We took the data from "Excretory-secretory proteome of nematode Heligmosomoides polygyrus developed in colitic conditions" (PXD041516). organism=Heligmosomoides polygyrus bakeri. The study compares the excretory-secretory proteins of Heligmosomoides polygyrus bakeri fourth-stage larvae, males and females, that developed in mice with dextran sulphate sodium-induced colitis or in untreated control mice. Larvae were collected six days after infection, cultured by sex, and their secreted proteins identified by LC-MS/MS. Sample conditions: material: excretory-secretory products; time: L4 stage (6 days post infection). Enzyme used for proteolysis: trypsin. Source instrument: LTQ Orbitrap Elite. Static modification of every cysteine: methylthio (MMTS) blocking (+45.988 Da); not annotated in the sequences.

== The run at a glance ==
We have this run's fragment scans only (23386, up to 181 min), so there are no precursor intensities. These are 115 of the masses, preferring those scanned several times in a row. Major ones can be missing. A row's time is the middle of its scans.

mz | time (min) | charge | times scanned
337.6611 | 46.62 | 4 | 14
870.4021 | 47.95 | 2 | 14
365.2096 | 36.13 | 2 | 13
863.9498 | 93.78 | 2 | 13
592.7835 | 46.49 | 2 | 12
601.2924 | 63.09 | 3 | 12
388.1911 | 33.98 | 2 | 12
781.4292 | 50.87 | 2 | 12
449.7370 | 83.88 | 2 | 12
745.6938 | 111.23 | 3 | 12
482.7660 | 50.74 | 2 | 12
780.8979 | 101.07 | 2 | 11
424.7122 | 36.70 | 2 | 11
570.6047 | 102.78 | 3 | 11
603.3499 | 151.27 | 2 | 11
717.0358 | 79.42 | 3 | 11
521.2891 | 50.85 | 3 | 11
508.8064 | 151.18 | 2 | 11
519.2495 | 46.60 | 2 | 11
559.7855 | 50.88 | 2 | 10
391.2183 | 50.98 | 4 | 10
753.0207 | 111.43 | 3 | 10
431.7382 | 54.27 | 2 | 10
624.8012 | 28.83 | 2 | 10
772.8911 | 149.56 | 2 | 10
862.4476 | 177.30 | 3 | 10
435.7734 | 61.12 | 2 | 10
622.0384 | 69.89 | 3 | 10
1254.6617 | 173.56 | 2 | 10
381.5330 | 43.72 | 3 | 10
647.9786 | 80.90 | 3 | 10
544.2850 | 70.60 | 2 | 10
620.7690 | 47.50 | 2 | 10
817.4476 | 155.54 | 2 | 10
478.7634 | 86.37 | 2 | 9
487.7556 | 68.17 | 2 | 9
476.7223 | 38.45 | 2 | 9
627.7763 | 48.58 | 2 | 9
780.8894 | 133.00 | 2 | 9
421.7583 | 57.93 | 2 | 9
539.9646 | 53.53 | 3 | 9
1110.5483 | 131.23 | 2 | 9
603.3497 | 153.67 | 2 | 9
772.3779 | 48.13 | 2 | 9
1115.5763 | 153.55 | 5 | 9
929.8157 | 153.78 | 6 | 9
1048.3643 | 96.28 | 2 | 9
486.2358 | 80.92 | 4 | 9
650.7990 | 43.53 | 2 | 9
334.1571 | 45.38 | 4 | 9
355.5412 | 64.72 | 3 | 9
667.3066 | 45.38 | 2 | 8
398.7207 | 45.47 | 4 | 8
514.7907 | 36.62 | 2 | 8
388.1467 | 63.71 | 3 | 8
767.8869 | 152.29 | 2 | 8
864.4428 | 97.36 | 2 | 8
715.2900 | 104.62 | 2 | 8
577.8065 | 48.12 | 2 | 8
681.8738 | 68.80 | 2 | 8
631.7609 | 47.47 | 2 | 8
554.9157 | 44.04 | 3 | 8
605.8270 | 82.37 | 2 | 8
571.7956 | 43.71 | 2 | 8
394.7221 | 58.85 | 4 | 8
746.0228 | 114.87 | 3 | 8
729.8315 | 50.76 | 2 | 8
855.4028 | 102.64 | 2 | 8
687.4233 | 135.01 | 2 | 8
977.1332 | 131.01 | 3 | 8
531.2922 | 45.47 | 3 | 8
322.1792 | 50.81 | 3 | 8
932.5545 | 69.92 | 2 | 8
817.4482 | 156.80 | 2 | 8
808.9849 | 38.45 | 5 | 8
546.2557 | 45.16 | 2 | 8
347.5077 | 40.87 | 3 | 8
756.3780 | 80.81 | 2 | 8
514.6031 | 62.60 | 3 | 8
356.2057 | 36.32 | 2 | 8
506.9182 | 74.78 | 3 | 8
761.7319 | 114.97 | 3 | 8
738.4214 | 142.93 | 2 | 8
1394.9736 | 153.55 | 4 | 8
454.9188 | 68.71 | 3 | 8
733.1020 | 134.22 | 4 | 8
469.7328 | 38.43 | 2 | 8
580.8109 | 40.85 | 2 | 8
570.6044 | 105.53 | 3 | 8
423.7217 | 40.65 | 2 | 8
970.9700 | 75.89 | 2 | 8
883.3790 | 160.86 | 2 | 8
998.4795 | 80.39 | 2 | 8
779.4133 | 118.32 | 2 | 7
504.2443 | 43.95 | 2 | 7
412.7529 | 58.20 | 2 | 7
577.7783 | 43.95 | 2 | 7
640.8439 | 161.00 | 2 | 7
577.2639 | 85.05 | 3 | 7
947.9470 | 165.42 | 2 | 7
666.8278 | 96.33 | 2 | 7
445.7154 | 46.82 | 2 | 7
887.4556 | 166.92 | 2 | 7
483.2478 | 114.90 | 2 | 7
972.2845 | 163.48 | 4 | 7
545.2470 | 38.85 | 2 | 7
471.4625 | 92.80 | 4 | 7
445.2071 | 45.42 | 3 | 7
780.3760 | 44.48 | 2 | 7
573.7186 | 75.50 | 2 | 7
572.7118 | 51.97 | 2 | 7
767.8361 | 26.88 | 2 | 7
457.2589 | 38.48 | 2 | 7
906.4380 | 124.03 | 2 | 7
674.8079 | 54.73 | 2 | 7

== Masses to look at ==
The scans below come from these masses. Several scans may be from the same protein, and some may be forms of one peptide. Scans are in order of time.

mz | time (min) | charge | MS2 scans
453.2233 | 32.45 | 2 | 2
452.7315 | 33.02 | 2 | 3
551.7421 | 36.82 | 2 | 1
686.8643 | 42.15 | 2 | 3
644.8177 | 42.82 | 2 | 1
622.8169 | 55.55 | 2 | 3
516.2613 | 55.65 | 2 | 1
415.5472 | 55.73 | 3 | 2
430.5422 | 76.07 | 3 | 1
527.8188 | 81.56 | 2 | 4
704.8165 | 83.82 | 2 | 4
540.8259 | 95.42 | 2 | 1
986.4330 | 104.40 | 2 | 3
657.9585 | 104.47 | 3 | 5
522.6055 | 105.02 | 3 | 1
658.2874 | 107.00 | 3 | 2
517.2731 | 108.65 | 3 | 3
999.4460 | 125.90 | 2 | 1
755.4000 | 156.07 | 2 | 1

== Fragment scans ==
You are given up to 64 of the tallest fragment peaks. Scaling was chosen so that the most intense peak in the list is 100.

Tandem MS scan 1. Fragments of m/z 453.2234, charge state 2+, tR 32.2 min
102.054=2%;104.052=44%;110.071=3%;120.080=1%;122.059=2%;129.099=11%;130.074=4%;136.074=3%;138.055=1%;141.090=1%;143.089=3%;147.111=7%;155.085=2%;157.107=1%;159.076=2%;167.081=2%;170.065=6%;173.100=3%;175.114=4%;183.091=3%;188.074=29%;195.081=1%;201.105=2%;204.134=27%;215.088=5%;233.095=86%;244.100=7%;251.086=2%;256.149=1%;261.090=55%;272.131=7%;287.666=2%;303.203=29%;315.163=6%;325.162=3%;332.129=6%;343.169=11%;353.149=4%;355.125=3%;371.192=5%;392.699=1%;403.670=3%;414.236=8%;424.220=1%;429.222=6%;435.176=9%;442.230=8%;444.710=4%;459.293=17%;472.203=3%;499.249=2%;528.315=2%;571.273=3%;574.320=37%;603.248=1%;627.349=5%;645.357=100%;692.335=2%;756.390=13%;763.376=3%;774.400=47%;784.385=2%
Assigned peaks:
m/z 147.111: y1+
m/z 204.134: y2+
m/z 303.203: y3+
m/z 459.293: y5+
m/z 574.320: y6+
m/z 287.666: y6++
m/z 645.357: y7+
m/z 774.400: y8+
m/z 261.090: b2+
m/z 332.129: b3+
m/z 603.248: b6+
m/z 756.390: y8-H2O+
m/z 233.095: a2+
m/z 444.710: prec-NH3++
m/z 371.192: int N[+0.9840]GVV
m/z 102.054: immonium E
m/z 104.052: immonium M
Peptide call: MEAN[+0.9840]GVVGK (very high, 99%)
Protein: FABP domain-containing protein (HPBE_LOCUS19360, A0A183GBA0)

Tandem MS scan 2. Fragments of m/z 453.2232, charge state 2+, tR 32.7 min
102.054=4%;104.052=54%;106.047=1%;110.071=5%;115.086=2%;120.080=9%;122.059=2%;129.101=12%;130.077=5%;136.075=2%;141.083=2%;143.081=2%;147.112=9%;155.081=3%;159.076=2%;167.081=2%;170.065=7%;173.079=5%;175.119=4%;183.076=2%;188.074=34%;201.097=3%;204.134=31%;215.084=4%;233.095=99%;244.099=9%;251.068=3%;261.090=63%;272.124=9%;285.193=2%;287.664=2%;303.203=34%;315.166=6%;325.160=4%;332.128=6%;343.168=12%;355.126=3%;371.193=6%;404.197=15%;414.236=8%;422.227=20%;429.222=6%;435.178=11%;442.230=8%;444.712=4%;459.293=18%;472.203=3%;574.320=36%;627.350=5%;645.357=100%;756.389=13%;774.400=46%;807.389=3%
Same precursor as scan 1 and at about the same time. Shared peaks include scan 1's y1+, y2+, y3+, y5+, y6+, y6++, y7+ and y8+.
Assigned peaks:
m/z 147.112: y1+
m/z 204.134: y2+
m/z 303.203: y3+
m/z 459.293: y5+
m/z 574.320: y6+
m/z 287.664: y6++
m/z 645.357: y7+
m/z 774.400: y8+
m/z 261.090: b2+
m/z 332.128: b3+
m/z 129.101: y1-H2O+
m/z 285.193: y3-H2O+
m/z 756.389: y8-H2O+
m/z 233.095: a2+
m/z 444.712: prec-NH3++
m/z 272.124: int N[+0.9840]GV
m/z 371.193: int N[+0.9840]GVV
m/z 102.054: immonium E
m/z 104.052: immonium M
Peptide call: MEAN[+0.9840]GVVGK (very high, 99%)
Protein: FABP domain-containing protein (HPBE_LOCUS19360, A0A183GBA0)

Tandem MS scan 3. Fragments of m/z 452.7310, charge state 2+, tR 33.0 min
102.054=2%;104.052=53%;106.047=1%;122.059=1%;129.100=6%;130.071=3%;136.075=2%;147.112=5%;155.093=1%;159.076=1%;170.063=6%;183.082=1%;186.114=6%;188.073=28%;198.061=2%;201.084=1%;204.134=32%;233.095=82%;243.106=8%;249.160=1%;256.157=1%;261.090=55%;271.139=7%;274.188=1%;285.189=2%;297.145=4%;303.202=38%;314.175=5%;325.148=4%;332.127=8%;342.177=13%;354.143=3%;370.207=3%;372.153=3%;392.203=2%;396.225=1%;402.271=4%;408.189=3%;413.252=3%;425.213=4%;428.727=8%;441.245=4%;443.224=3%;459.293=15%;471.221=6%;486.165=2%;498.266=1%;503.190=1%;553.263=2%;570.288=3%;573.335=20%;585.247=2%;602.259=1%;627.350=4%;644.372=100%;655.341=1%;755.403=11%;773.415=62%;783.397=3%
Relative to scan 2, this peptide measures about 0.98 Da lighter. Recurring here: that scan's b2+, b3+, y1+, y2+, y3+ and y5+. Shifted by that mass: scan 2's y6+ to 573.335, y7+ to 644.372, y8+ to 773.415.
Assigned peaks:
m/z 147.112: y1+
m/z 204.134: y2+
m/z 303.202: y3+
m/z 402.271: y4+
m/z 459.293: y5+
m/z 573.335: y6+
m/z 644.372: y7+
m/z 773.415: y8+
m/z 261.090: b2+
m/z 332.127: b3+
m/z 503.190: b5+
m/z 602.259: b6+
m/z 129.100: y1-H2O+
m/z 627.350: y7-NH3+
m/z 314.175: y7-NH3++
m/z 755.403: y8-H2O+
m/z 486.165: b5-NH3+
m/z 233.095: a2+
m/z 271.139: int NGV
m/z 342.177: int ANGV
m/z 370.207: int NGVV
m/z 372.153: int EANG
m/z 102.054: immonium E
m/z 104.052: immonium M
Peptide call: MEANGVVGK (very high, 99%)
Protein: FABP domain-containing protein (HPBE_LOCUS19360, A0A183GBA0)

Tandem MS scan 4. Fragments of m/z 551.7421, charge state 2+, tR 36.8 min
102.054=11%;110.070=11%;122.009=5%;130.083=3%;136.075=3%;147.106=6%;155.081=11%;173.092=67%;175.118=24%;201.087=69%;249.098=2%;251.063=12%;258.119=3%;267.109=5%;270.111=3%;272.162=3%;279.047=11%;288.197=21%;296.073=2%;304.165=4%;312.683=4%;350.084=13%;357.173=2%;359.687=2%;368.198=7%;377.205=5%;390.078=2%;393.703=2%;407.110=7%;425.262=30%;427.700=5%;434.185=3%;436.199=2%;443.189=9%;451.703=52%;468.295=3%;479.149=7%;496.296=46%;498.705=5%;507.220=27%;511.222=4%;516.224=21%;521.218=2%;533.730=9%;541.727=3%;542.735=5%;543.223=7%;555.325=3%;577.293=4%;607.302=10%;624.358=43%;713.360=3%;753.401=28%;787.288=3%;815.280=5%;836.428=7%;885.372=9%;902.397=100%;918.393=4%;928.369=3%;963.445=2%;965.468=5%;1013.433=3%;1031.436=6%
Assigned peaks:
m/z 175.118: y1+
m/z 425.262: y3+
m/z 496.296: y4+
m/z 624.358: y5+
m/z 312.683: y5++
m/z 753.401: y6+
m/z 377.205: y6++
m/z 902.397: y7+
m/z 451.703: y7++
m/z 1031.436: y8+
m/z 516.224: y8++
m/z 201.087: b2+
m/z 350.084: b3+
m/z 815.280: b7+
m/z 928.369: b8+
m/z 368.198: y6-H2O++
m/z 885.372: y7-NH3+
m/z 443.189: y7-NH3++
m/z 1013.433: y8-H2O+
m/z 507.220: y8-H2O++
m/z 173.092: a2+
m/z 787.288: a7+
m/z 542.735: prec-H2O++
m/z 279.047: int EC
m/z 102.054: immonium E
m/z 110.070: immonium H
Peptide call: AECEQAHIR (very high, 99%)
Protein: CYTOSOL_AP domain-containing protein (HPBE_LOCUS14642, A0A183G0L3)

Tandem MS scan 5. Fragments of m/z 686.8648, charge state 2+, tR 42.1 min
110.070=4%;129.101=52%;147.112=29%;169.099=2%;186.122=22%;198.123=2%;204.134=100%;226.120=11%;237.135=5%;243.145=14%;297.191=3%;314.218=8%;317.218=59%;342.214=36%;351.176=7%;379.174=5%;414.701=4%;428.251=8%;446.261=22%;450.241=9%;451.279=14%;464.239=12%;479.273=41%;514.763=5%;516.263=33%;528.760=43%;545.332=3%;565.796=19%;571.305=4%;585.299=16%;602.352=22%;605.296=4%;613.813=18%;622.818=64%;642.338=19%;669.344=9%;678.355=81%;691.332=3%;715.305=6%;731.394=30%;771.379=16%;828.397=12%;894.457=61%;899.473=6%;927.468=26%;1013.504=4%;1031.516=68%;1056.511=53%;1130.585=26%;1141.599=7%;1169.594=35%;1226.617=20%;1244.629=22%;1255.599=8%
Assigned peaks:
m/z 147.112: y1+
m/z 204.134: y2+
m/z 317.218: y3+
m/z 446.261: y4+
m/z 545.332: y5+
m/z 602.352: y6+
m/z 731.394: y7+
m/z 894.457: y8+
m/z 1031.516: y9+
m/z 516.263: y9++
m/z 1130.585: y10+
m/z 565.796: y10++
m/z 1244.629: y11+
m/z 622.818: y11++
m/z 243.145: b2+
m/z 342.214: b3+
m/z 479.273: b4+
m/z 642.338: b5+
m/z 771.379: b6+
m/z 828.397: b7+
m/z 414.701: b7++
m/z 927.468: b8+
m/z 464.239: b8++
m/z 1056.511: b9+
m/z 528.760: b9++
m/z 1169.594: b10+
m/z 585.299: b10++
m/z 1226.617: b11+
m/z 613.813: b11++
m/z 129.101: y1-H2O+
m/z 186.122: y2-H2O+
m/z 428.251: y4-H2O+
m/z 1013.504: y9-H2O+
m/z 226.120: b2-NH3+
m/z 605.296: b11-NH3++
m/z 314.218: a3+
m/z 451.279: a4+
m/z 899.473: a8+
m/z 1141.599: a10+
m/z 678.355: prec-NH3++
m/z 237.135: int VH
m/z 351.176: int NVH
m/z 110.070: immonium H
Peptide call: KNVHYEGVELGK (very high, 99%)
Protein: FABP domain-containing protein (HPBE_LOCUS19360, A0A183GBA0)

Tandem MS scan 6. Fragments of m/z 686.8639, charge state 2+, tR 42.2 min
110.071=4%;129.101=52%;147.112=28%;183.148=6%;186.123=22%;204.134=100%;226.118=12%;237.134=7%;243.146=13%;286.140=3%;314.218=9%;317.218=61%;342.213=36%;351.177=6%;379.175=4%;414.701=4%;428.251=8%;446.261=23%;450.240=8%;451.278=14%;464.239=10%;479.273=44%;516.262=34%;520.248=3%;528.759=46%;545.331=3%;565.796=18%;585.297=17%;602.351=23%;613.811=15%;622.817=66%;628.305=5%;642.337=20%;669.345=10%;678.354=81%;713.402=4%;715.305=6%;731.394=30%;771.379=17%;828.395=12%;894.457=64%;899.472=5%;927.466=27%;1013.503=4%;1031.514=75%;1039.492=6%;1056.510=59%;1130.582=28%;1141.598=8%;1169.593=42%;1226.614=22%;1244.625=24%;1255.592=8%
The same precursor as scan 5 and at about the same time. Recurring here: scan 5's y7+, y8+, y9+, y9++, y10+, y10++, y11+ and y11++.
Assigned peaks:
m/z 147.112: y1+
m/z 204.134: y2+
m/z 317.218: y3+
m/z 446.261: y4+
m/z 545.331: y5+
m/z 602.351: y6+
m/z 731.394: y7+
m/z 894.457: y8+
m/z 1031.514: y9+
m/z 516.262: y9++
m/z 1130.582: y10+
m/z 565.796: y10++
m/z 1244.625: y11+
m/z 622.817: y11++
m/z 243.146: b2+
m/z 342.213: b3+
m/z 479.273: b4+
m/z 642.337: b5+
m/z 771.379: b6+
m/z 828.395: b7+
m/z 414.701: b7++
m/z 927.466: b8+
m/z 464.239: b8++
m/z 1056.510: b9+
m/z 528.759: b9++
m/z 1169.593: b10+
m/z 585.297: b10++
m/z 1226.614: b11+
m/z 613.811: b11++
m/z 129.101: y1-H2O+
m/z 186.123: y2-H2O+
m/z 428.251: y4-H2O+
m/z 1013.503: y9-H2O+
m/z 226.118: b2-NH3+
m/z 1039.492: b9-NH3+
m/z 520.248: b9-NH3++
m/z 314.218: a3+
m/z 451.278: a4+
m/z 899.472: a8+
m/z 1141.598: a10+
m/z 678.354: prec-NH3++
m/z 237.134: int VH
m/z 286.140: int EGV
m/z 351.177: int NVH
m/z 110.071: immonium H
Peptide call: KNVHYEGVELGK (very high, 99%)
Protein: FABP domain-containing protein (HPBE_LOCUS19360, A0A183GBA0)

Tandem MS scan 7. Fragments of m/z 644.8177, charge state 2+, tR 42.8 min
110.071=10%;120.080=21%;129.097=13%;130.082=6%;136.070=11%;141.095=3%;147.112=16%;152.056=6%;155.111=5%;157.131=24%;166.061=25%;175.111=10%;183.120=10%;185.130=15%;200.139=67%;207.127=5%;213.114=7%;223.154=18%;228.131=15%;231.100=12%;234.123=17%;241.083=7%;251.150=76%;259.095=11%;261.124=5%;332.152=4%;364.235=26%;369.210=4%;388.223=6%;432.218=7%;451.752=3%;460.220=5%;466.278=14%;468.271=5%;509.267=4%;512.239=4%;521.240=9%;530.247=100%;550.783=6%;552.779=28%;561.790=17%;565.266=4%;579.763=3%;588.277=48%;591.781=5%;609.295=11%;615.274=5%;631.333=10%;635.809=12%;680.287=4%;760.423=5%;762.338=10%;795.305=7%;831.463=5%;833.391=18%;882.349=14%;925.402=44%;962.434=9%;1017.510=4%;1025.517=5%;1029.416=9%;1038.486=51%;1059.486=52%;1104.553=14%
Assigned peaks:
m/z 432.218: y4+
m/z 762.338: y7+
m/z 925.402: y8+
m/z 1038.486: y9+
m/z 588.277: y10++
m/z 251.150: b2+
m/z 364.235: b3+
m/z 579.763: y10-NH3++
m/z 223.154: a2+
m/z 635.809: prec-H2O++
m/z 110.071: immonium H
Peptide call: IHIYNTDAEGR (high, 90%)
Protein: CYTOSOL_AP domain-containing protein (HPBE_LOCUS14642, A0A183G0L3)

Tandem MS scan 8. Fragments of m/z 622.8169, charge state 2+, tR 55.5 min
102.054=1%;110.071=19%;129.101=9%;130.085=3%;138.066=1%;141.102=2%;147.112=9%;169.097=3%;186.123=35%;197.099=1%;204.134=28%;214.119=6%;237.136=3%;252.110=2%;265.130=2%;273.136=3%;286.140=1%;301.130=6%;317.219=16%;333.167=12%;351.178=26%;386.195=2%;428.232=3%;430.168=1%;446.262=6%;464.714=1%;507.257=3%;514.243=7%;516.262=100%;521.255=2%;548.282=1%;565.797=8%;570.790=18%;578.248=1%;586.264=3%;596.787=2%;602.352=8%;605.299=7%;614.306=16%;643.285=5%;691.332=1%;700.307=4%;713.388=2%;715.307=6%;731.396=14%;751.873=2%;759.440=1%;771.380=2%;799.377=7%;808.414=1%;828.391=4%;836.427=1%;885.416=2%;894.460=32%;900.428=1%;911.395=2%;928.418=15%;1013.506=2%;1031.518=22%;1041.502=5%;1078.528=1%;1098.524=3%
Relative to scan 6, the neutral mass is about 128.09 Da lighter. Shared peaks include scan 6's y3+, y4+, y6+, y7+, y8+, y9+, y9++ and y10++. Shifted by that mass: scan 6's b3+ to 214.119 (b2+ here), b4+ to 351.178 (b3+ here), b5+ to 514.243 (b4+ here), b6+ to 643.285 (b5+ here), b7+ to 700.307 (b6+ here).
Assigned peaks:
m/z 147.112: y1+
m/z 204.134: y2+
m/z 317.219: y3+
m/z 446.262: y4+
m/z 602.352: y6+
m/z 731.396: y7+
m/z 894.460: y8+
m/z 1031.518: y9+
m/z 516.262: y9++
m/z 565.797: y10++
m/z 214.119: b2+
m/z 351.178: b3+
m/z 514.243: b4+
m/z 643.285: b5+
m/z 700.307: b6+
m/z 799.377: b7+
m/z 928.418: b8+
m/z 464.714: b8++
m/z 1041.502: b9+
m/z 521.255: b9++
m/z 1098.524: b10+
m/z 129.101: y1-H2O+
m/z 130.085: y1-NH3+
m/z 713.388: y7-H2O+
m/z 1013.506: y9-H2O+
m/z 507.257: y9-H2O++
m/z 333.167: b3-H2O+
m/z 911.395: b8-NH3+
m/z 186.123: a2+
m/z 771.380: a7+
m/z 900.428: a8+
m/z 614.306: prec-NH3++
m/z 237.136: int VH
m/z 273.136: int HY-CO
m/z 286.140: int EGV
m/z 301.130: int HY
m/z 102.054: immonium E
m/z 110.071: immonium H
Peptide call: NVHYEGVELGK (very high, 99%)
Protein: FABP domain-containing protein (HPBE_LOCUS19360, A0A183GBA0)

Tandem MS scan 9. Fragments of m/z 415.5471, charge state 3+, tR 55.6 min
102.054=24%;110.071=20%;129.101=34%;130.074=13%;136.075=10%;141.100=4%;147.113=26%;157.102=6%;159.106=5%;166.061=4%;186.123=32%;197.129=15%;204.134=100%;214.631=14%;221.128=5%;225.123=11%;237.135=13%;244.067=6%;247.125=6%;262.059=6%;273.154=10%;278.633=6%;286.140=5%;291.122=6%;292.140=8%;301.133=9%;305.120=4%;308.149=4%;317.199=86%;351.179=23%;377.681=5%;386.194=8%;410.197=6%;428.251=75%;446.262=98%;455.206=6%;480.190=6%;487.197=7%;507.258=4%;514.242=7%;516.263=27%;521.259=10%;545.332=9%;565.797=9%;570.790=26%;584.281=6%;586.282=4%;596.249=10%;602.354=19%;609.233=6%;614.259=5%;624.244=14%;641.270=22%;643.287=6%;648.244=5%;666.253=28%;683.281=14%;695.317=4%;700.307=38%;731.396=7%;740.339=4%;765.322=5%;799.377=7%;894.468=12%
The same neutral mass as scan 8, at another charge and at about the same time. Recurring here: scan 8's y1+, y2+, y4+, y6+, y7+, y8+, y9++ and y10++.
Assigned peaks:
m/z 147.113: y1+
m/z 204.134: y2+
m/z 446.262: y4+
m/z 545.332: y5+
m/z 602.354: y6+
m/z 731.396: y7+
m/z 894.468: y8+
m/z 516.263: y9++
m/z 565.797: y10++
m/z 351.179: b3+
m/z 514.242: b4+
m/z 643.287: b5+
m/z 700.307: b6+
m/z 799.377: b7+
m/z 521.259: b9++
m/z 129.101: y1-H2O+
m/z 428.251: y4-H2O+
m/z 214.631: y4-H2O++
m/z 507.258: y9-H2O++
m/z 683.281: b6-NH3+
m/z 186.123: a2+
m/z 237.135: int VH
m/z 286.140: int EGV
m/z 301.133: int HY
m/z 487.197: int HYEG
m/z 102.054: immonium E
m/z 110.071: immonium H
m/z 136.075: immonium Y
Peptide call: NVHYEGVELGK (very high, 99%)
Protein: FABP domain-containing protein (HPBE_LOCUS19360, A0A183GBA0)

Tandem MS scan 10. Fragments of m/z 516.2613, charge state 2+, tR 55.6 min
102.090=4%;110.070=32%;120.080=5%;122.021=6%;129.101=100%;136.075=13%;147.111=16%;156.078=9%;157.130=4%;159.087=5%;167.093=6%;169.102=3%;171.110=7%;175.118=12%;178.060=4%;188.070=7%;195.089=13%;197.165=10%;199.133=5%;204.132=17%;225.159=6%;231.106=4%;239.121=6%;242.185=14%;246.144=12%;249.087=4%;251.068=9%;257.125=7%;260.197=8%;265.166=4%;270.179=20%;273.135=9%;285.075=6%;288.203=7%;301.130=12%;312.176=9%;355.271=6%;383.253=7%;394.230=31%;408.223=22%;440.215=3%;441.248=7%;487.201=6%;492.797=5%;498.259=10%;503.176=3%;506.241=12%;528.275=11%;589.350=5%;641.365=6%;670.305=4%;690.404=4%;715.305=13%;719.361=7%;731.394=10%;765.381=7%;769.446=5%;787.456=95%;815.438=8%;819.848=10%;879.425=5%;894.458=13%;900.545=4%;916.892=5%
Against scan 8, this peptide measures about 213.11 Da lighter. Shared peaks include scan 8's y1+, y2+, y7+ and y8+. Moved by the same mass: that scan's b4+ to 301.130 (b2+ here), b8+ to 715.305 (b6+ here).
Assigned peaks:
m/z 147.111: y1+
m/z 204.132: y2+
m/z 731.394: y7+
m/z 894.458: y8+
m/z 301.130: b2+
m/z 715.305: b6+
m/z 129.101: y1-H2O+
m/z 273.135: a2+
m/z 110.070: immonium H
m/z 136.075: immonium Y
Peptide call: HYEGVELGK (high, 85%)
Protein: FABP domain-containing protein (HPBE_LOCUS19360, A0A183GBA0)

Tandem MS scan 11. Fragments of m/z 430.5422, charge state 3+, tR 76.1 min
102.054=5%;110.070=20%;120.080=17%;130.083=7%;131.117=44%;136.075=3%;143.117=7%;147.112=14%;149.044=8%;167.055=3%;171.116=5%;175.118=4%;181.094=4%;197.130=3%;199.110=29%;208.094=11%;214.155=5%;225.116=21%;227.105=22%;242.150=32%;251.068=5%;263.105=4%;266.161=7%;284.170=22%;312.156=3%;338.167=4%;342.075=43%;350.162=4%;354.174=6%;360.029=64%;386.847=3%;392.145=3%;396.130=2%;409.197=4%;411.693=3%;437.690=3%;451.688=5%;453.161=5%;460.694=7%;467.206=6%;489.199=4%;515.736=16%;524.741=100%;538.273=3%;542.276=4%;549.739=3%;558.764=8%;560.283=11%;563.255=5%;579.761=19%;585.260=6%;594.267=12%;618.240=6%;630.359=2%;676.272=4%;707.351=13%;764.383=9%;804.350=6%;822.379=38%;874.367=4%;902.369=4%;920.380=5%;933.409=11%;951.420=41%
Assigned peaks:
m/z 147.112: y1+
m/z 284.170: y2+
m/z 560.283: y4+
m/z 707.351: y5+
m/z 822.379: y6+
m/z 411.693: y6++
m/z 951.420: y7+
m/z 524.741: y8++
m/z 350.162: y8+++
m/z 242.150: b2+
m/z 266.161: y2-H2O+
m/z 542.276: y4-H2O+
m/z 933.409: y7-H2O+
m/z 467.206: y7-H2O++
m/z 515.736: y8-H2O++
m/z 579.761: y9-H2O++
m/z 563.255: b9-H2O++
m/z 214.155: a2+
m/z 392.145: int EDF
m/z 489.199: int PEDF
m/z 618.240: int PEDFE
m/z 102.054: immonium E
m/z 110.070: immonium H
m/z 120.080: immonium F
Peptide call: LQPEDFEFHK (very high, 99%)
Protein: CYTOSOL_AP domain-containing protein (HPBE_LOCUS14642, A0A183G0L3)

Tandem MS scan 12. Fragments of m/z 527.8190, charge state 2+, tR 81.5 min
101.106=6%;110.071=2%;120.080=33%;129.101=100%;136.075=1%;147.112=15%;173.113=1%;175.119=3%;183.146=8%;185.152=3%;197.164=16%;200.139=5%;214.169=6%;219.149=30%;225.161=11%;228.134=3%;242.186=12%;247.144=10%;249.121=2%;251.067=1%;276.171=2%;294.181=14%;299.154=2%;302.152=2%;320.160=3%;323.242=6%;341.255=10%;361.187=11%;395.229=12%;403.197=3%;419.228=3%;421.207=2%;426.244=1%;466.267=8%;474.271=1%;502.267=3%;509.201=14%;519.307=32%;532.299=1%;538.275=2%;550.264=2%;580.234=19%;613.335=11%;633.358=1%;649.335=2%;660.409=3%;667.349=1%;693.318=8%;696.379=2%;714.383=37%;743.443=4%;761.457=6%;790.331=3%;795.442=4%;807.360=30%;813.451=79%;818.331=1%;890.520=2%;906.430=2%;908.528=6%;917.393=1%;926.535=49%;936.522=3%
Assigned peaks:
m/z 147.112: y1+
m/z 294.181: y2+
m/z 395.229: y3+
m/z 466.267: y4+
m/z 613.335: y5+
m/z 714.383: y6+
m/z 813.451: y7+
m/z 926.535: y8+
m/z 242.186: b2+
m/z 341.255: b3+
m/z 660.409: b6+
m/z 761.457: b7+
m/z 908.528: b8+
m/z 129.101: y1-H2O+
m/z 276.171: y2-H2O+
m/z 795.442: y7-H2O+
m/z 225.161: b2-NH3+
m/z 323.242: b3-H2O+
m/z 743.443: b7-H2O+
m/z 890.520: b8-H2O+
m/z 101.106: a1+
m/z 519.307: prec-NH3++
m/z 302.152: int TFA-H2O
m/z 320.160: int TFA
m/z 419.228: int VTFA
m/z 421.207: int TFAT
m/z 120.080: immonium F
Peptide call: KLVTFATFK (very high, 99%)
Protein: FABP domain-containing protein (HPBE_LOCUS19360, A0A183GBA0)

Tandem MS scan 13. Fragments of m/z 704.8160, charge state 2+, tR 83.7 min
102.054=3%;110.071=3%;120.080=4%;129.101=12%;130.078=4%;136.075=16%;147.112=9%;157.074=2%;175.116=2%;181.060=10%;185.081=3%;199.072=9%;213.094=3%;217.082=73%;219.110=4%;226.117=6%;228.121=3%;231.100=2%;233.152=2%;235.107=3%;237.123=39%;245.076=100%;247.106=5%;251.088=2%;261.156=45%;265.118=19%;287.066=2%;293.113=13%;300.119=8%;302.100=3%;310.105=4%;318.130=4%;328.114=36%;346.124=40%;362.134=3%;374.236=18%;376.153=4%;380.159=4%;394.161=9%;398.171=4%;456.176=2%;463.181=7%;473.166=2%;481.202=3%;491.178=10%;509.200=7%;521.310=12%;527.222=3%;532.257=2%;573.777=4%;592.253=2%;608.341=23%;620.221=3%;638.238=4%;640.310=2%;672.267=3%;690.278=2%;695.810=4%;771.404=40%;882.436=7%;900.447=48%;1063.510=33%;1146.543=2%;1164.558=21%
Assigned peaks:
m/z 147.112: y1+
m/z 261.156: y2+
m/z 374.236: y3+
m/z 521.310: y4+
m/z 608.341: y5+
m/z 771.404: y6+
m/z 900.447: y7+
m/z 1063.510: y8+
m/z 532.257: y8++
m/z 1164.558: y9+
m/z 245.076: b2+
m/z 346.124: b3+
m/z 129.101: y1-H2O+
m/z 882.436: y7-H2O+
m/z 1146.543: y9-H2O+
m/z 573.777: y9-H2O++
m/z 328.114: b3-H2O+
m/z 491.178: b4-H2O+
m/z 620.221: b5-H2O+
m/z 217.082: a2+
m/z 318.130: a3+
m/z 695.810: prec-H2O++
m/z 235.107: int SF
m/z 237.123: int TY-CO
m/z 247.106: int TY-H2O
m/z 265.118: int TY
m/z 293.113: int YE
m/z 376.153: int ETY-H2O
m/z 380.159: int YSF-H2O
m/z 394.161: int ETY
m/z 398.171: int YSF
m/z 456.176: int YEY
m/z 102.054: immonium E
m/z 120.080: immonium F
m/z 136.075: immonium Y
Peptide call: DETYEYSFINK (very high, 99%)
Protein: FABP domain-containing protein (HPBE_LOCUS19360, A0A183GBA0)

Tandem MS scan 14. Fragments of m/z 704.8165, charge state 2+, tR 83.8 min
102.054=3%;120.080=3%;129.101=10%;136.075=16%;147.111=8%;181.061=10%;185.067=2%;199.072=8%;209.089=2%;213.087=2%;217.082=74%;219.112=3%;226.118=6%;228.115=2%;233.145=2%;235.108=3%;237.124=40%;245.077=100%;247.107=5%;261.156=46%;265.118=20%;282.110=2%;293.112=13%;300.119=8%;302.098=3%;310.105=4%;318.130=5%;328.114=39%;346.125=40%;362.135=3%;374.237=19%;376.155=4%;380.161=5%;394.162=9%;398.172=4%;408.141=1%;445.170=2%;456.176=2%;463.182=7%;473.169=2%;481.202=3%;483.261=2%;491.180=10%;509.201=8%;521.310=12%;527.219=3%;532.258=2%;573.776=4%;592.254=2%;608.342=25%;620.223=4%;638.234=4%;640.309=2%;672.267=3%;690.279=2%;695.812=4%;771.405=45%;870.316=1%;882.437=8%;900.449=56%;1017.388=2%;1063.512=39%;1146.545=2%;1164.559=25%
Same precursor as scan 13 and at about the same time. Shared peaks include that scan's y3+, y4+, y5+, y6+, y7+, y8+, y8++ and y9+.
Assigned peaks:
m/z 147.111: y1+
m/z 261.156: y2+
m/z 374.237: y3+
m/z 521.310: y4+
m/z 608.342: y5+
m/z 771.405: y6+
m/z 900.449: y7+
m/z 1063.512: y8+
m/z 532.258: y8++
m/z 1164.559: y9+
m/z 245.077: b2+
m/z 346.125: b3+
m/z 638.234: b5+
m/z 129.101: y1-H2O+
m/z 882.437: y7-H2O+
m/z 1146.545: y9-H2O+
m/z 573.776: y9-H2O++
m/z 328.114: b3-H2O+
m/z 491.180: b4-H2O+
m/z 620.223: b5-H2O+
m/z 870.316: b7-H2O+
m/z 1017.388: b8-H2O+
m/z 217.082: a2+
m/z 318.130: a3+
m/z 695.812: prec-H2O++
m/z 235.108: int SF
m/z 237.124: int TY-CO
m/z 247.107: int TY-H2O
m/z 265.118: int TY
m/z 293.112: int YE
m/z 380.161: int YSF-H2O
m/z 394.162: int ETY
m/z 398.172: int YSF
m/z 456.176: int YEY
m/z 102.054: immonium E
m/z 120.080: immonium F
m/z 136.075: immonium Y
Peptide call: DETYEYSFINK (very high, 99%)
Protein: FABP domain-containing protein (HPBE_LOCUS19360, A0A183GBA0)

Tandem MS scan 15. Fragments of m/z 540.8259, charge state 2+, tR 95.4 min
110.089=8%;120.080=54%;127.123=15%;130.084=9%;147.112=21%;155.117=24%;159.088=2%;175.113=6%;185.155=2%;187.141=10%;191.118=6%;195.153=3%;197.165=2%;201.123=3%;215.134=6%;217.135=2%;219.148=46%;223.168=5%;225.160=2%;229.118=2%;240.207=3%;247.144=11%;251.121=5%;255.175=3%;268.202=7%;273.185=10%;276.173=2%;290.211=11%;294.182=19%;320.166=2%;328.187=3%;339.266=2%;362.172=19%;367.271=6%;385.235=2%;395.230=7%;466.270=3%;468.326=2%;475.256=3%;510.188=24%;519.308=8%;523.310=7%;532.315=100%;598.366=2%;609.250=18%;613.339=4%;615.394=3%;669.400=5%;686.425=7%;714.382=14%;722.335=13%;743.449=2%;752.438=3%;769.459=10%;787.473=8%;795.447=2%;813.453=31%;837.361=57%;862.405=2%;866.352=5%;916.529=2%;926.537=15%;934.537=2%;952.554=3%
Compared with scan 12, this peptide measures about 26.01 Da heavier. Recurring here: scan 12's y1+, y2+, y3+, y4+, y5+, y6+, y7+ and y8+. Shifted by that mass: scan 12's b2+ to 268.202, b3+ to 367.271, b6+ to 686.425, b7+ to 787.473, b8+ to 934.537.
Assigned peaks:
m/z 147.112: y1+
m/z 294.182: y2+
m/z 395.230: y3+
m/z 466.270: y4+
m/z 613.339: y5+
m/z 714.382: y6+
m/z 813.453: y7+
m/z 926.537: y8+
m/z 155.117: b1+
m/z 268.202: b2+
m/z 367.271: b3+
m/z 468.326: b4+
m/z 615.394: b5+
m/z 686.425: b6+
m/z 787.473: b7+
m/z 934.537: b8+
m/z 130.084: y1-NH3+
m/z 276.173: y2-H2O+
m/z 795.447: y7-H2O+
m/z 598.366: b5-NH3+
m/z 669.400: b6-NH3+
m/z 769.459: b7-H2O+
m/z 385.235: b7-H2O++
m/z 916.529: b8-H2O+
m/z 127.123: a1+
m/z 240.207: a2+
m/z 532.315: prec-NH3++
m/z 201.123: int VT
m/z 120.080: immonium F
Peptide call: [+26.0157]-KLVTFATFK (high, 90%)
Protein: FABP domain-containing protein (HPBE_LOCUS19360, A0A183GBA0)

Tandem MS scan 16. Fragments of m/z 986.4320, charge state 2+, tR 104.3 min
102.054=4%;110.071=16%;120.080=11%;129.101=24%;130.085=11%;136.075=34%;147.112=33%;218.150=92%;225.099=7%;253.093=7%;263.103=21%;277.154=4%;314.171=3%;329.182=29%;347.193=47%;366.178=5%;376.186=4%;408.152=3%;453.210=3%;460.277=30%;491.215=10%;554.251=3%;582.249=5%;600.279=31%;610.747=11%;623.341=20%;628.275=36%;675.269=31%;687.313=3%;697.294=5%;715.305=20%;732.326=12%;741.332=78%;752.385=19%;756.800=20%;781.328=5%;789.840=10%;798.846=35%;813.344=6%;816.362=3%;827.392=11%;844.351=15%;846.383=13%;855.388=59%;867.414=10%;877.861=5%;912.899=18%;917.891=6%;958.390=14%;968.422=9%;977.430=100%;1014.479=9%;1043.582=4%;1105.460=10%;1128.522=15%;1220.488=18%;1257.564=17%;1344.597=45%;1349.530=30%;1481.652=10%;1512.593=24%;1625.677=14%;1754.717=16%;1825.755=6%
Assigned peaks:
m/z 147.112: y1+
m/z 218.150: y2+
m/z 347.193: y3+
m/z 460.277: y4+
m/z 623.341: y5+
m/z 752.385: y6+
m/z 867.414: y7+
m/z 1014.479: y8+
m/z 1128.522: y9+
m/z 1257.564: y10+
m/z 1344.597: y11+
m/z 1481.652: y12+
m/z 741.332: y12++
m/z 798.846: y13++
m/z 855.388: y14++
m/z 912.899: y15++
m/z 263.103: b2+
m/z 376.186: b3+
m/z 491.215: b4+
m/z 628.275: b5+
m/z 715.305: b6+
m/z 844.351: b7+
m/z 958.390: b8+
m/z 1105.460: b9+
m/z 1220.488: b10+
m/z 610.747: b10++
m/z 1349.530: b11+
m/z 675.269: b11++
m/z 1512.593: b12+
m/z 756.800: b12++
m/z 1625.677: b13+
m/z 813.344: b13++
m/z 1754.717: b14+
m/z 877.861: b14++
m/z 1825.755: b15+
m/z 129.101: y1-H2O+
m/z 130.085: y1-NH3+
m/z 329.182: y3-H2O+
m/z 732.326: y12-H2O++
m/z 789.840: y13-H2O++
m/z 846.383: y14-H2O++
m/z 697.294: b6-H2O+
m/z 600.279: a5+
m/z 687.313: a6+
m/z 977.430: prec-H2O++
m/z 225.099: int HS
m/z 253.093: int DH
m/z 277.154: int YL
m/z 314.171: int LEA
m/z 366.178: int LDH
m/z 453.210: int LDHS
m/z 102.054: immonium E
m/z 110.071: immonium H
m/z 120.080: immonium F
m/z 136.075: immonium Y
Peptide call: FDLDHSENFDEYLEAK (very high, 99%)
Protein: FABP domain-containing protein (HPBE_LOCUS19360, A0A183GBA0)

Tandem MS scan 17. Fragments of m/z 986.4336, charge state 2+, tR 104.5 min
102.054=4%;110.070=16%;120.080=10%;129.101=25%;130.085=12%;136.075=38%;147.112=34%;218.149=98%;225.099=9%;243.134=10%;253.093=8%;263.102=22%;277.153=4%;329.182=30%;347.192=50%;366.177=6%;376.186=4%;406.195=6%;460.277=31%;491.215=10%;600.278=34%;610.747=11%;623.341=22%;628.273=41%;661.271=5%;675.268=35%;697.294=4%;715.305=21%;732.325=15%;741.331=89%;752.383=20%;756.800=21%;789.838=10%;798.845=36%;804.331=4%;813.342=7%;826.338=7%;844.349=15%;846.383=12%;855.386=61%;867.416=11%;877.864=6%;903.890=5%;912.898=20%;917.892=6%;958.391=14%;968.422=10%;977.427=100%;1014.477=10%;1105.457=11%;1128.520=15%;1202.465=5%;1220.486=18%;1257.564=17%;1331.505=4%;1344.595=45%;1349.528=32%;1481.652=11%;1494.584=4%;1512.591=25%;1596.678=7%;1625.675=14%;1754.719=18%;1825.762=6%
Same precursor as scan 16 and at about the same time. The peaks in common include that scan's y9+, y10+, y11+, y12+, y12++, y13++, y14++ and y15++.
Assigned peaks:
m/z 147.112: y1+
m/z 218.149: y2+
m/z 347.192: y3+
m/z 460.277: y4+
m/z 623.341: y5+
m/z 752.383: y6+
m/z 867.416: y7+
m/z 1014.477: y8+
m/z 1128.520: y9+
m/z 1257.564: y10+
m/z 1344.595: y11+
m/z 1481.652: y12+
m/z 741.331: y12++
m/z 1596.678: y13+
m/z 798.845: y13++
m/z 855.386: y14++
m/z 912.898: y15++
m/z 263.102: b2+
m/z 376.186: b3+
m/z 491.215: b4+
m/z 628.273: b5+
m/z 715.305: b6+
m/z 844.349: b7+
m/z 958.391: b8+
m/z 1105.457: b9+
m/z 1220.486: b10+
m/z 610.747: b10++
m/z 1349.528: b11+
m/z 675.268: b11++
m/z 1512.591: b12+
m/z 756.800: b12++
m/z 1625.675: b13+
m/z 813.342: b13++
m/z 1754.719: b14+
m/z 877.864: b14++
m/z 1825.762: b15+
m/z 129.101: y1-H2O+
m/z 130.085: y1-NH3+
m/z 329.182: y3-H2O+
m/z 732.325: y12-H2O++
m/z 789.838: y13-H2O++
m/z 846.383: y14-H2O++
m/z 903.890: y15-H2O++
m/z 697.294: b6-H2O+
m/z 826.338: b7-H2O+
m/z 1202.465: b10-H2O+
m/z 1494.584: b12-H2O+
m/z 804.331: b13-H2O++
m/z 600.278: a5+
m/z 977.427: prec-H2O++
m/z 225.099: int HS
m/z 243.134: int LE
m/z 253.093: int DH
m/z 277.153: int YL
m/z 366.177: int LDH
m/z 406.195: int EYL
m/z 102.054: immonium E
m/z 110.070: immonium H
m/z 120.080: immonium F
m/z 136.075: immonium Y
Peptide call: FDLDHSENFDEYLEAK (very high, 99%)
Protein: FABP domain-containing protein (HPBE_LOCUS19360, A0A183GBA0)

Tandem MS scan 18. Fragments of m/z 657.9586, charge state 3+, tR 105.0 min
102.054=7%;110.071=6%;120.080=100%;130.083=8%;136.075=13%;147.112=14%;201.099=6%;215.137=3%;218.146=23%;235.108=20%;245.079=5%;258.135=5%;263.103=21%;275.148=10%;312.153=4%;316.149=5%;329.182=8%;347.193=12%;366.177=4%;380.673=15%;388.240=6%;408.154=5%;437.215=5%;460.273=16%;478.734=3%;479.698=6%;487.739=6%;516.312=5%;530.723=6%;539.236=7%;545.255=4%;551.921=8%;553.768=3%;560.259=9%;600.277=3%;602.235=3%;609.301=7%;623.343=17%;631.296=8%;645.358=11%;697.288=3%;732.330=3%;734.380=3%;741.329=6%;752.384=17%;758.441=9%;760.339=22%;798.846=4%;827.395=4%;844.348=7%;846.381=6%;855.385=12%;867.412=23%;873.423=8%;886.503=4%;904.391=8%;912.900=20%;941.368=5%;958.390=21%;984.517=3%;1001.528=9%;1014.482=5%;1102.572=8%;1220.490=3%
Same neutral mass as scan 17, at another charge and at about the same time. Recurring here: scan 17's y5+, y6+, y7+, y8+, y12++, y13++, y14++ and y15++.
Assigned peaks:
m/z 147.112: y1+
m/z 347.193: y3+
m/z 460.273: y4+
m/z 623.343: y5+
m/z 752.384: y6+
m/z 867.412: y7+
m/z 1014.482: y8+
m/z 741.329: y12++
m/z 798.846: y13++
m/z 855.385: y14++
m/z 912.900: y15++
m/z 263.103: b2+
m/z 844.348: b7+
m/z 958.390: b8+
m/z 479.698: b8++
m/z 1220.490: b10+
m/z 329.182: y3-H2O+
m/z 734.380: y6-H2O+
m/z 732.330: y12-H2O++
m/z 846.381: y14-H2O++
m/z 697.288: b6-H2O+
m/z 941.368: b8-NH3+
m/z 602.235: b10-NH3++
m/z 235.108: a2+
m/z 245.079: int DE
m/z 366.177: int LDH
m/z 102.054: immonium E
m/z 110.071: immonium H
m/z 120.080: immonium F
m/z 136.075: immonium Y
Peptide call: FDLDHSENFDEYLEAK (very high, 99%)
Protein: FABP domain-containing protein (HPBE_LOCUS19360, A0A183GBA0)

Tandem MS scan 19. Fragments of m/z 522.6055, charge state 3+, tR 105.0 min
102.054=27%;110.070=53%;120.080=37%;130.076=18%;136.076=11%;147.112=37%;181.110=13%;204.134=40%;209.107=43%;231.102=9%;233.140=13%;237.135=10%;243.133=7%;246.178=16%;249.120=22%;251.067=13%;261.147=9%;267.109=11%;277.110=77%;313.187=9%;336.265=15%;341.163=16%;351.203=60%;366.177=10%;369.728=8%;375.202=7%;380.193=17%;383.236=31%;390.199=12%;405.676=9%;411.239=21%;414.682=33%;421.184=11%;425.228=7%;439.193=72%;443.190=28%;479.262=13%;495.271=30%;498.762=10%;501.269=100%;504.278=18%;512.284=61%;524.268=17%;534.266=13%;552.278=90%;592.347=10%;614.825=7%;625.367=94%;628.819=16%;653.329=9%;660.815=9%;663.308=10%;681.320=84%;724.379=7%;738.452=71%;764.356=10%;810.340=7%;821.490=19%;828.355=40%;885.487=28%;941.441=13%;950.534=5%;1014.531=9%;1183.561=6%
Assigned peaks:
m/z 147.112: y1+
m/z 246.178: y2+
m/z 383.236: y3+
m/z 512.284: y4+
m/z 625.367: y5+
m/z 313.187: y5++
m/z 738.452: y6+
m/z 369.728: y6++
m/z 885.487: y7+
m/z 1014.531: y8+
m/z 209.107: b2+
m/z 439.193: b4+
m/z 552.278: b5+
m/z 681.320: b6+
m/z 341.163: b6++
m/z 828.355: b7+
m/z 414.682: b7++
m/z 941.441: b8+
m/z 1183.561: b10+
m/z 660.815: b11++
m/z 821.490: y7-CH4SO+
m/z 950.534: y8-CH4SO+
m/z 498.762: y8-H2O++
m/z 421.184: b4-H2O+
m/z 534.266: b5-H2O+
m/z 663.308: b6-H2O+
m/z 764.356: b7-CH4SO+
m/z 810.340: b7-H2O+
m/z 405.676: b7-H2O++
m/z 181.110: a2+
m/z 653.329: a6+
m/z 501.269: prec-CH4SO+++
m/z 237.135: int HV
m/z 243.133: int EL
m/z 267.109: int EH
m/z 366.177: int EHV
m/z 380.193: int LEH
m/z 479.262: int LEHV
m/z 102.054: immonium E
m/z 110.070: immonium H
Peptide call: HATELEM[+15.9949]LLEHVK (very high, 99%)
Protein: Collagen alpha-1(IX) chain (HPBE_LOCUS13, A0A183F1S5)

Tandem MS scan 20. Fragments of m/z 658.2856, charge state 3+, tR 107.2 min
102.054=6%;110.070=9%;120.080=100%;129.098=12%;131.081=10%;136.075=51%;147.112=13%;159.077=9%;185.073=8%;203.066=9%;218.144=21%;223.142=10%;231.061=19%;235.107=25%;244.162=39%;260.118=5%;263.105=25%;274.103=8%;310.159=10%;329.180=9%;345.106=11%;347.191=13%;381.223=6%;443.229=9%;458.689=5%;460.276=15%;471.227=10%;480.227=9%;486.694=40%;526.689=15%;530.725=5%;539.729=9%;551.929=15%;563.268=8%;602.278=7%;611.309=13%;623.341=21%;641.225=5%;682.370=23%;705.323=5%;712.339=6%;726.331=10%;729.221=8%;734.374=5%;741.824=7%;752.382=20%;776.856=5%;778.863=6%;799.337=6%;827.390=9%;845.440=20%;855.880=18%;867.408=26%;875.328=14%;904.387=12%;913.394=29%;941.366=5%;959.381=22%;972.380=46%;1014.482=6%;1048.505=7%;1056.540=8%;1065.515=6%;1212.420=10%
Relative to scan 18, the neutral mass is about 0.98 Da heavier. Shared peaks include scan 18's b2+, y1+, y3+, y4+, y5+, y6+, y7+ and y8+. Moved by the same mass, divided by the ion's charge: scan 18's b8+ to 959.381, y12++ to 741.824, y13++ to 799.337, y14++ to 855.880, y15++ to 913.394.
Assigned peaks:
m/z 147.112: y1+
m/z 347.191: y3+
m/z 460.276: y4+
m/z 623.341: y5+
m/z 752.382: y6+
m/z 867.408: y7+
m/z 1014.482: y8+
m/z 741.824: y12++
m/z 799.337: y13++
m/z 855.880: y14++
m/z 913.394: y15++
m/z 263.105: b2+
m/z 959.381: b8+
m/z 329.180: y3-H2O+
m/z 734.374: y6-H2O+
m/z 904.387: y15-H2O++
m/z 941.366: b8-H2O+
m/z 235.107: a2+
m/z 102.054: immonium E
m/z 110.070: immonium H
m/z 120.080: immonium F
m/z 136.075: immonium Y
Peptide call: FDLDHSEN[+0.9840]FDEYLEAK (high, 95%)
Protein: FABP domain-containing protein (HPBE_LOCUS19360, A0A183GBA0)

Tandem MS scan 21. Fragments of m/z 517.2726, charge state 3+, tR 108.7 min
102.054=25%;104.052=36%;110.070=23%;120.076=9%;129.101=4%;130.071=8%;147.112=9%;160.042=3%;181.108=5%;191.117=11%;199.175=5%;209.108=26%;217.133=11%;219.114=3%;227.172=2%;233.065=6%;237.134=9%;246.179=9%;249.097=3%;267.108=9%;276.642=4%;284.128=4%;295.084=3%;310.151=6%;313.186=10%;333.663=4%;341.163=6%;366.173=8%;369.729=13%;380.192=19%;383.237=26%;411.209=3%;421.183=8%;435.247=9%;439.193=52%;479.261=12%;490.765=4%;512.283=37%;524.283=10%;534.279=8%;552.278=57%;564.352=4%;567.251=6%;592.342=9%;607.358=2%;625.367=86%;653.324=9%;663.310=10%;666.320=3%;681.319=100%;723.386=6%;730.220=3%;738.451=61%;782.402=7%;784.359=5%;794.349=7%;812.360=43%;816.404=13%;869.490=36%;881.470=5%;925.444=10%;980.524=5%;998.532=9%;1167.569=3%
Relative to scan 19, the neutral mass is about 16.00 Da lighter. Shared peaks include scan 19's y1+, y2+, y3+, y4+, y5+, y5++, y6+ and y6++. Shifted by that mass: that scan's b7+ to 812.360, b8+ to 925.444, b10+ to 1167.569, y7+ to 869.490, y8+ to 998.532.
Assigned peaks:
m/z 147.112: y1+
m/z 246.179: y2+
m/z 383.237: y3+
m/z 512.283: y4+
m/z 625.367: y5+
m/z 313.186: y5++
m/z 738.451: y6+
m/z 369.729: y6++
m/z 869.490: y7+
m/z 435.247: y7++
m/z 998.532: y8+
m/z 310.151: b3+
m/z 439.193: b4+
m/z 552.278: b5+
m/z 276.642: b5++
m/z 681.319: b6+
m/z 341.163: b6++
m/z 812.360: b7+
m/z 925.444: b8+
m/z 1167.569: b10+
m/z 129.101: y1-H2O+
m/z 607.358: y5-H2O+
m/z 980.524: y8-H2O+
m/z 490.765: y8-H2O++
m/z 421.183: b4-H2O+
m/z 663.310: b6-H2O+
m/z 794.349: b7-H2O+
m/z 181.108: a2+
m/z 524.283: a5+
m/z 653.324: a6+
m/z 784.359: a7+
m/z 237.134: int HV
m/z 249.097: int EH-H2O
m/z 267.108: int EH
m/z 380.192: int LEH
m/z 479.261: int LEHV
m/z 102.054: immonium E
m/z 104.052: immonium M
m/z 110.070: immonium H
Peptide call: HATELEMLLEHVK (very high, 99%)
Protein: Collagen alpha-1(IX) chain (HPBE_LOCUS13, A0A183F1S5)

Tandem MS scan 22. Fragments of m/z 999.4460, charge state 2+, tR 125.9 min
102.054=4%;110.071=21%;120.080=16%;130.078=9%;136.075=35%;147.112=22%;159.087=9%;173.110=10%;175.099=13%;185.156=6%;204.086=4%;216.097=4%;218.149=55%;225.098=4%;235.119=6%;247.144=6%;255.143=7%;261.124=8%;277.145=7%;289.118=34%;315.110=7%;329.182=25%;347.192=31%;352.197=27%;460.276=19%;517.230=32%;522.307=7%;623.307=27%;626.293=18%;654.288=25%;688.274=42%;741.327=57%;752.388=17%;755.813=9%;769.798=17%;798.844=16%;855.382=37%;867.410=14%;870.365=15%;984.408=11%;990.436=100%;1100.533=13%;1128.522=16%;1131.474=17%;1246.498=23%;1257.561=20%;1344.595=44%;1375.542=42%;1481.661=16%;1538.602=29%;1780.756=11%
Compared with scan 18, this peptide measures about 26.02 Da heavier. The peaks in common include scan 18's y1+, y3+, y4+, y6+, y7+, y13++ and y14++. Moved by the same mass: scan 18's b2+ to 289.118, b7+ to 870.365, b8+ to 984.408, b10+ to 1246.498.
Assigned peaks:
m/z 147.112: y1+
m/z 218.149: y2+
m/z 347.192: y3+
m/z 460.276: y4+
m/z 752.388: y6+
m/z 867.410: y7+
m/z 1128.522: y9+
m/z 1257.561: y10+
m/z 1344.595: y11+
m/z 1481.661: y12+
m/z 798.844: y13++
m/z 855.382: y14++
m/z 289.118: b2+
m/z 517.230: b4+
m/z 654.288: b5+
m/z 741.327: b6+
m/z 870.365: b7+
m/z 984.408: b8+
m/z 1131.474: b9+
m/z 1246.498: b10+
m/z 1375.542: b11+
m/z 688.274: b11++
m/z 1538.602: b12+
m/z 769.798: b12++
m/z 329.182: y3-H2O+
m/z 261.124: a2+
m/z 626.293: a5+
m/z 990.436: prec-H2O++
m/z 225.098: int HS
m/z 102.054: immonium E
m/z 110.071: immonium H
m/z 120.080: immonium F
m/z 136.075: immonium Y
Peptide call: [+26.0157]-FDLDHSENFDEYLEAK (moderate, 80%)
Protein: FABP domain-containing protein (HPBE_LOCUS19360, A0A183GBA0), if the peptide is right

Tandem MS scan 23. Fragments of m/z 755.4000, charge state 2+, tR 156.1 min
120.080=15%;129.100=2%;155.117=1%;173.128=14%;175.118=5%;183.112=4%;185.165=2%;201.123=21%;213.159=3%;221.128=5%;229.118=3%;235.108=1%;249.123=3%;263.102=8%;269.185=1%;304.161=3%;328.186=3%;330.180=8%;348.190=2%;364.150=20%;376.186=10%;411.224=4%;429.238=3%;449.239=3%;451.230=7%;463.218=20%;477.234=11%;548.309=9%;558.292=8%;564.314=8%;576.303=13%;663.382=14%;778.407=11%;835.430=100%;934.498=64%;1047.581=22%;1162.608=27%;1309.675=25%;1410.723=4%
Assigned peaks:
m/z 175.118: y1+
m/z 304.161: y2+
m/z 451.230: y3+
m/z 564.314: y4+
m/z 663.382: y5+
m/z 778.407: y6+
m/z 835.430: y7+
m/z 934.498: y8+
m/z 1047.581: y9+
m/z 1162.608: y10+
m/z 1309.675: y11+
m/z 1410.723: y12+
m/z 201.123: b2+
m/z 348.190: b3+
m/z 463.218: b4+
m/z 576.303: b5+
m/z 183.112: b2-H2O+
m/z 330.180: b3-H2O+
m/z 558.292: b5-H2O+
m/z 173.128: a2+
m/z 548.309: a5+
m/z 185.165: int LV-CO
m/z 213.159: int LV
m/z 221.128: int TF-CO
m/z 229.118: int DL
m/z 235.108: int FD-CO
m/z 249.123: int TF
m/z 263.102: int FD
m/z 328.186: int DLV
m/z 364.150: int TFD
m/z 376.186: int FDL
m/z 477.234: int TFDL
m/z 120.080: immonium F
Peptide call: VTFDLVGDVLFER (very high, 99%)
Protein: FABP domain-containing protein (HPBE_LOCUS19360, A0A183GBA0)

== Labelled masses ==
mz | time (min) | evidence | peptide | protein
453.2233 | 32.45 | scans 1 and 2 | MEAN[+0.9840]GVVGK | FABP domain-containing protein (A0A183GBA0)
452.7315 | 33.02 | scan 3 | MEANGVVGK | FABP domain-containing protein (A0A183GBA0)
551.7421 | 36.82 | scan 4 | AECEQAHIR | CYTOSOL_AP domain-containing protein (A0A183G0L3)
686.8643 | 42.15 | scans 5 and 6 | KNVHYEGVELGK | FABP domain-containing protein (A0A183GBA0)
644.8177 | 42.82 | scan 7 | IHIYNTDAEGR | CYTOSOL_AP domain-containing protein (A0A183G0L3)
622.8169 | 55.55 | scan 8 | NVHYEGVELGK | FABP domain-containing protein (A0A183GBA0)
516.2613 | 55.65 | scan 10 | HYEGVELGK | FABP domain-containing protein (A0A183GBA0)
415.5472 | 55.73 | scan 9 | NVHYEGVELGK | FABP domain-containing protein (A0A183GBA0)
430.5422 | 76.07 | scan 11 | LQPEDFEFHK | CYTOSOL_AP domain-containing protein (A0A183G0L3)
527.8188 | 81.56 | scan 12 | KLVTFATFK | FABP domain-containing protein (A0A183GBA0)
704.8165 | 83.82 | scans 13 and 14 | DETYEYSFINK | FABP domain-containing protein (A0A183GBA0)
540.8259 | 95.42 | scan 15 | [+26.0157]-KLVTFATFK | FABP domain-containing protein (A0A183GBA0)
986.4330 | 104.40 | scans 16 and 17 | FDLDHSENFDEYLEAK | FABP domain-containing protein (A0A183GBA0)
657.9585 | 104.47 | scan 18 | FDLDHSENFDEYLEAK | FABP domain-containing protein (A0A183GBA0)
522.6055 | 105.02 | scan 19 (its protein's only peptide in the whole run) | HATELEM[+15.9949]LLEHVK | Collagen alpha-1(IX) chain (A0A183F1S5) (rests on one peptide)
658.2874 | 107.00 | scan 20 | FDLDHSEN[+0.9840]FDEYLEAK | FABP domain-containing protein (A0A183GBA0)
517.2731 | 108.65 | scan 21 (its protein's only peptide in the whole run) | HATELEMLLEHVK | Collagen alpha-1(IX) chain (A0A183F1S5) (rests on one peptide)
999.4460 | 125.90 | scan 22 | [+26.0157]-FDLDHSENFDEYLEAK (uncertain) | FABP domain-containing protein (A0A183GBA0), if the peptide is right
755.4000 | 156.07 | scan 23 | VTFDLVGDVLFER | FABP domain-containing protein (A0A183GBA0)

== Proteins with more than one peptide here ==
- Scans 1, 2, 3, 5, 6, 8, 9, 10, 12, 13, 14, 15, 16, 17, 18, 20 and 23: 8 peptides of FABP domain-containing protein (HPBE_LOCUS19360, A0A183GBA0). These scans cover residues 30-45, 53-61, 82-93, 135-147, 158-168 and 178-186 of its 192 residues. Scan 22 may belong here too.
- Scans 4, 7 and 11: 3 peptides of CYTOSOL_AP domain-containing protein (HPBE_LOCUS14642, A0A183G0L3). These scans cover residues 261-271 and 344-362 of its 429 residues.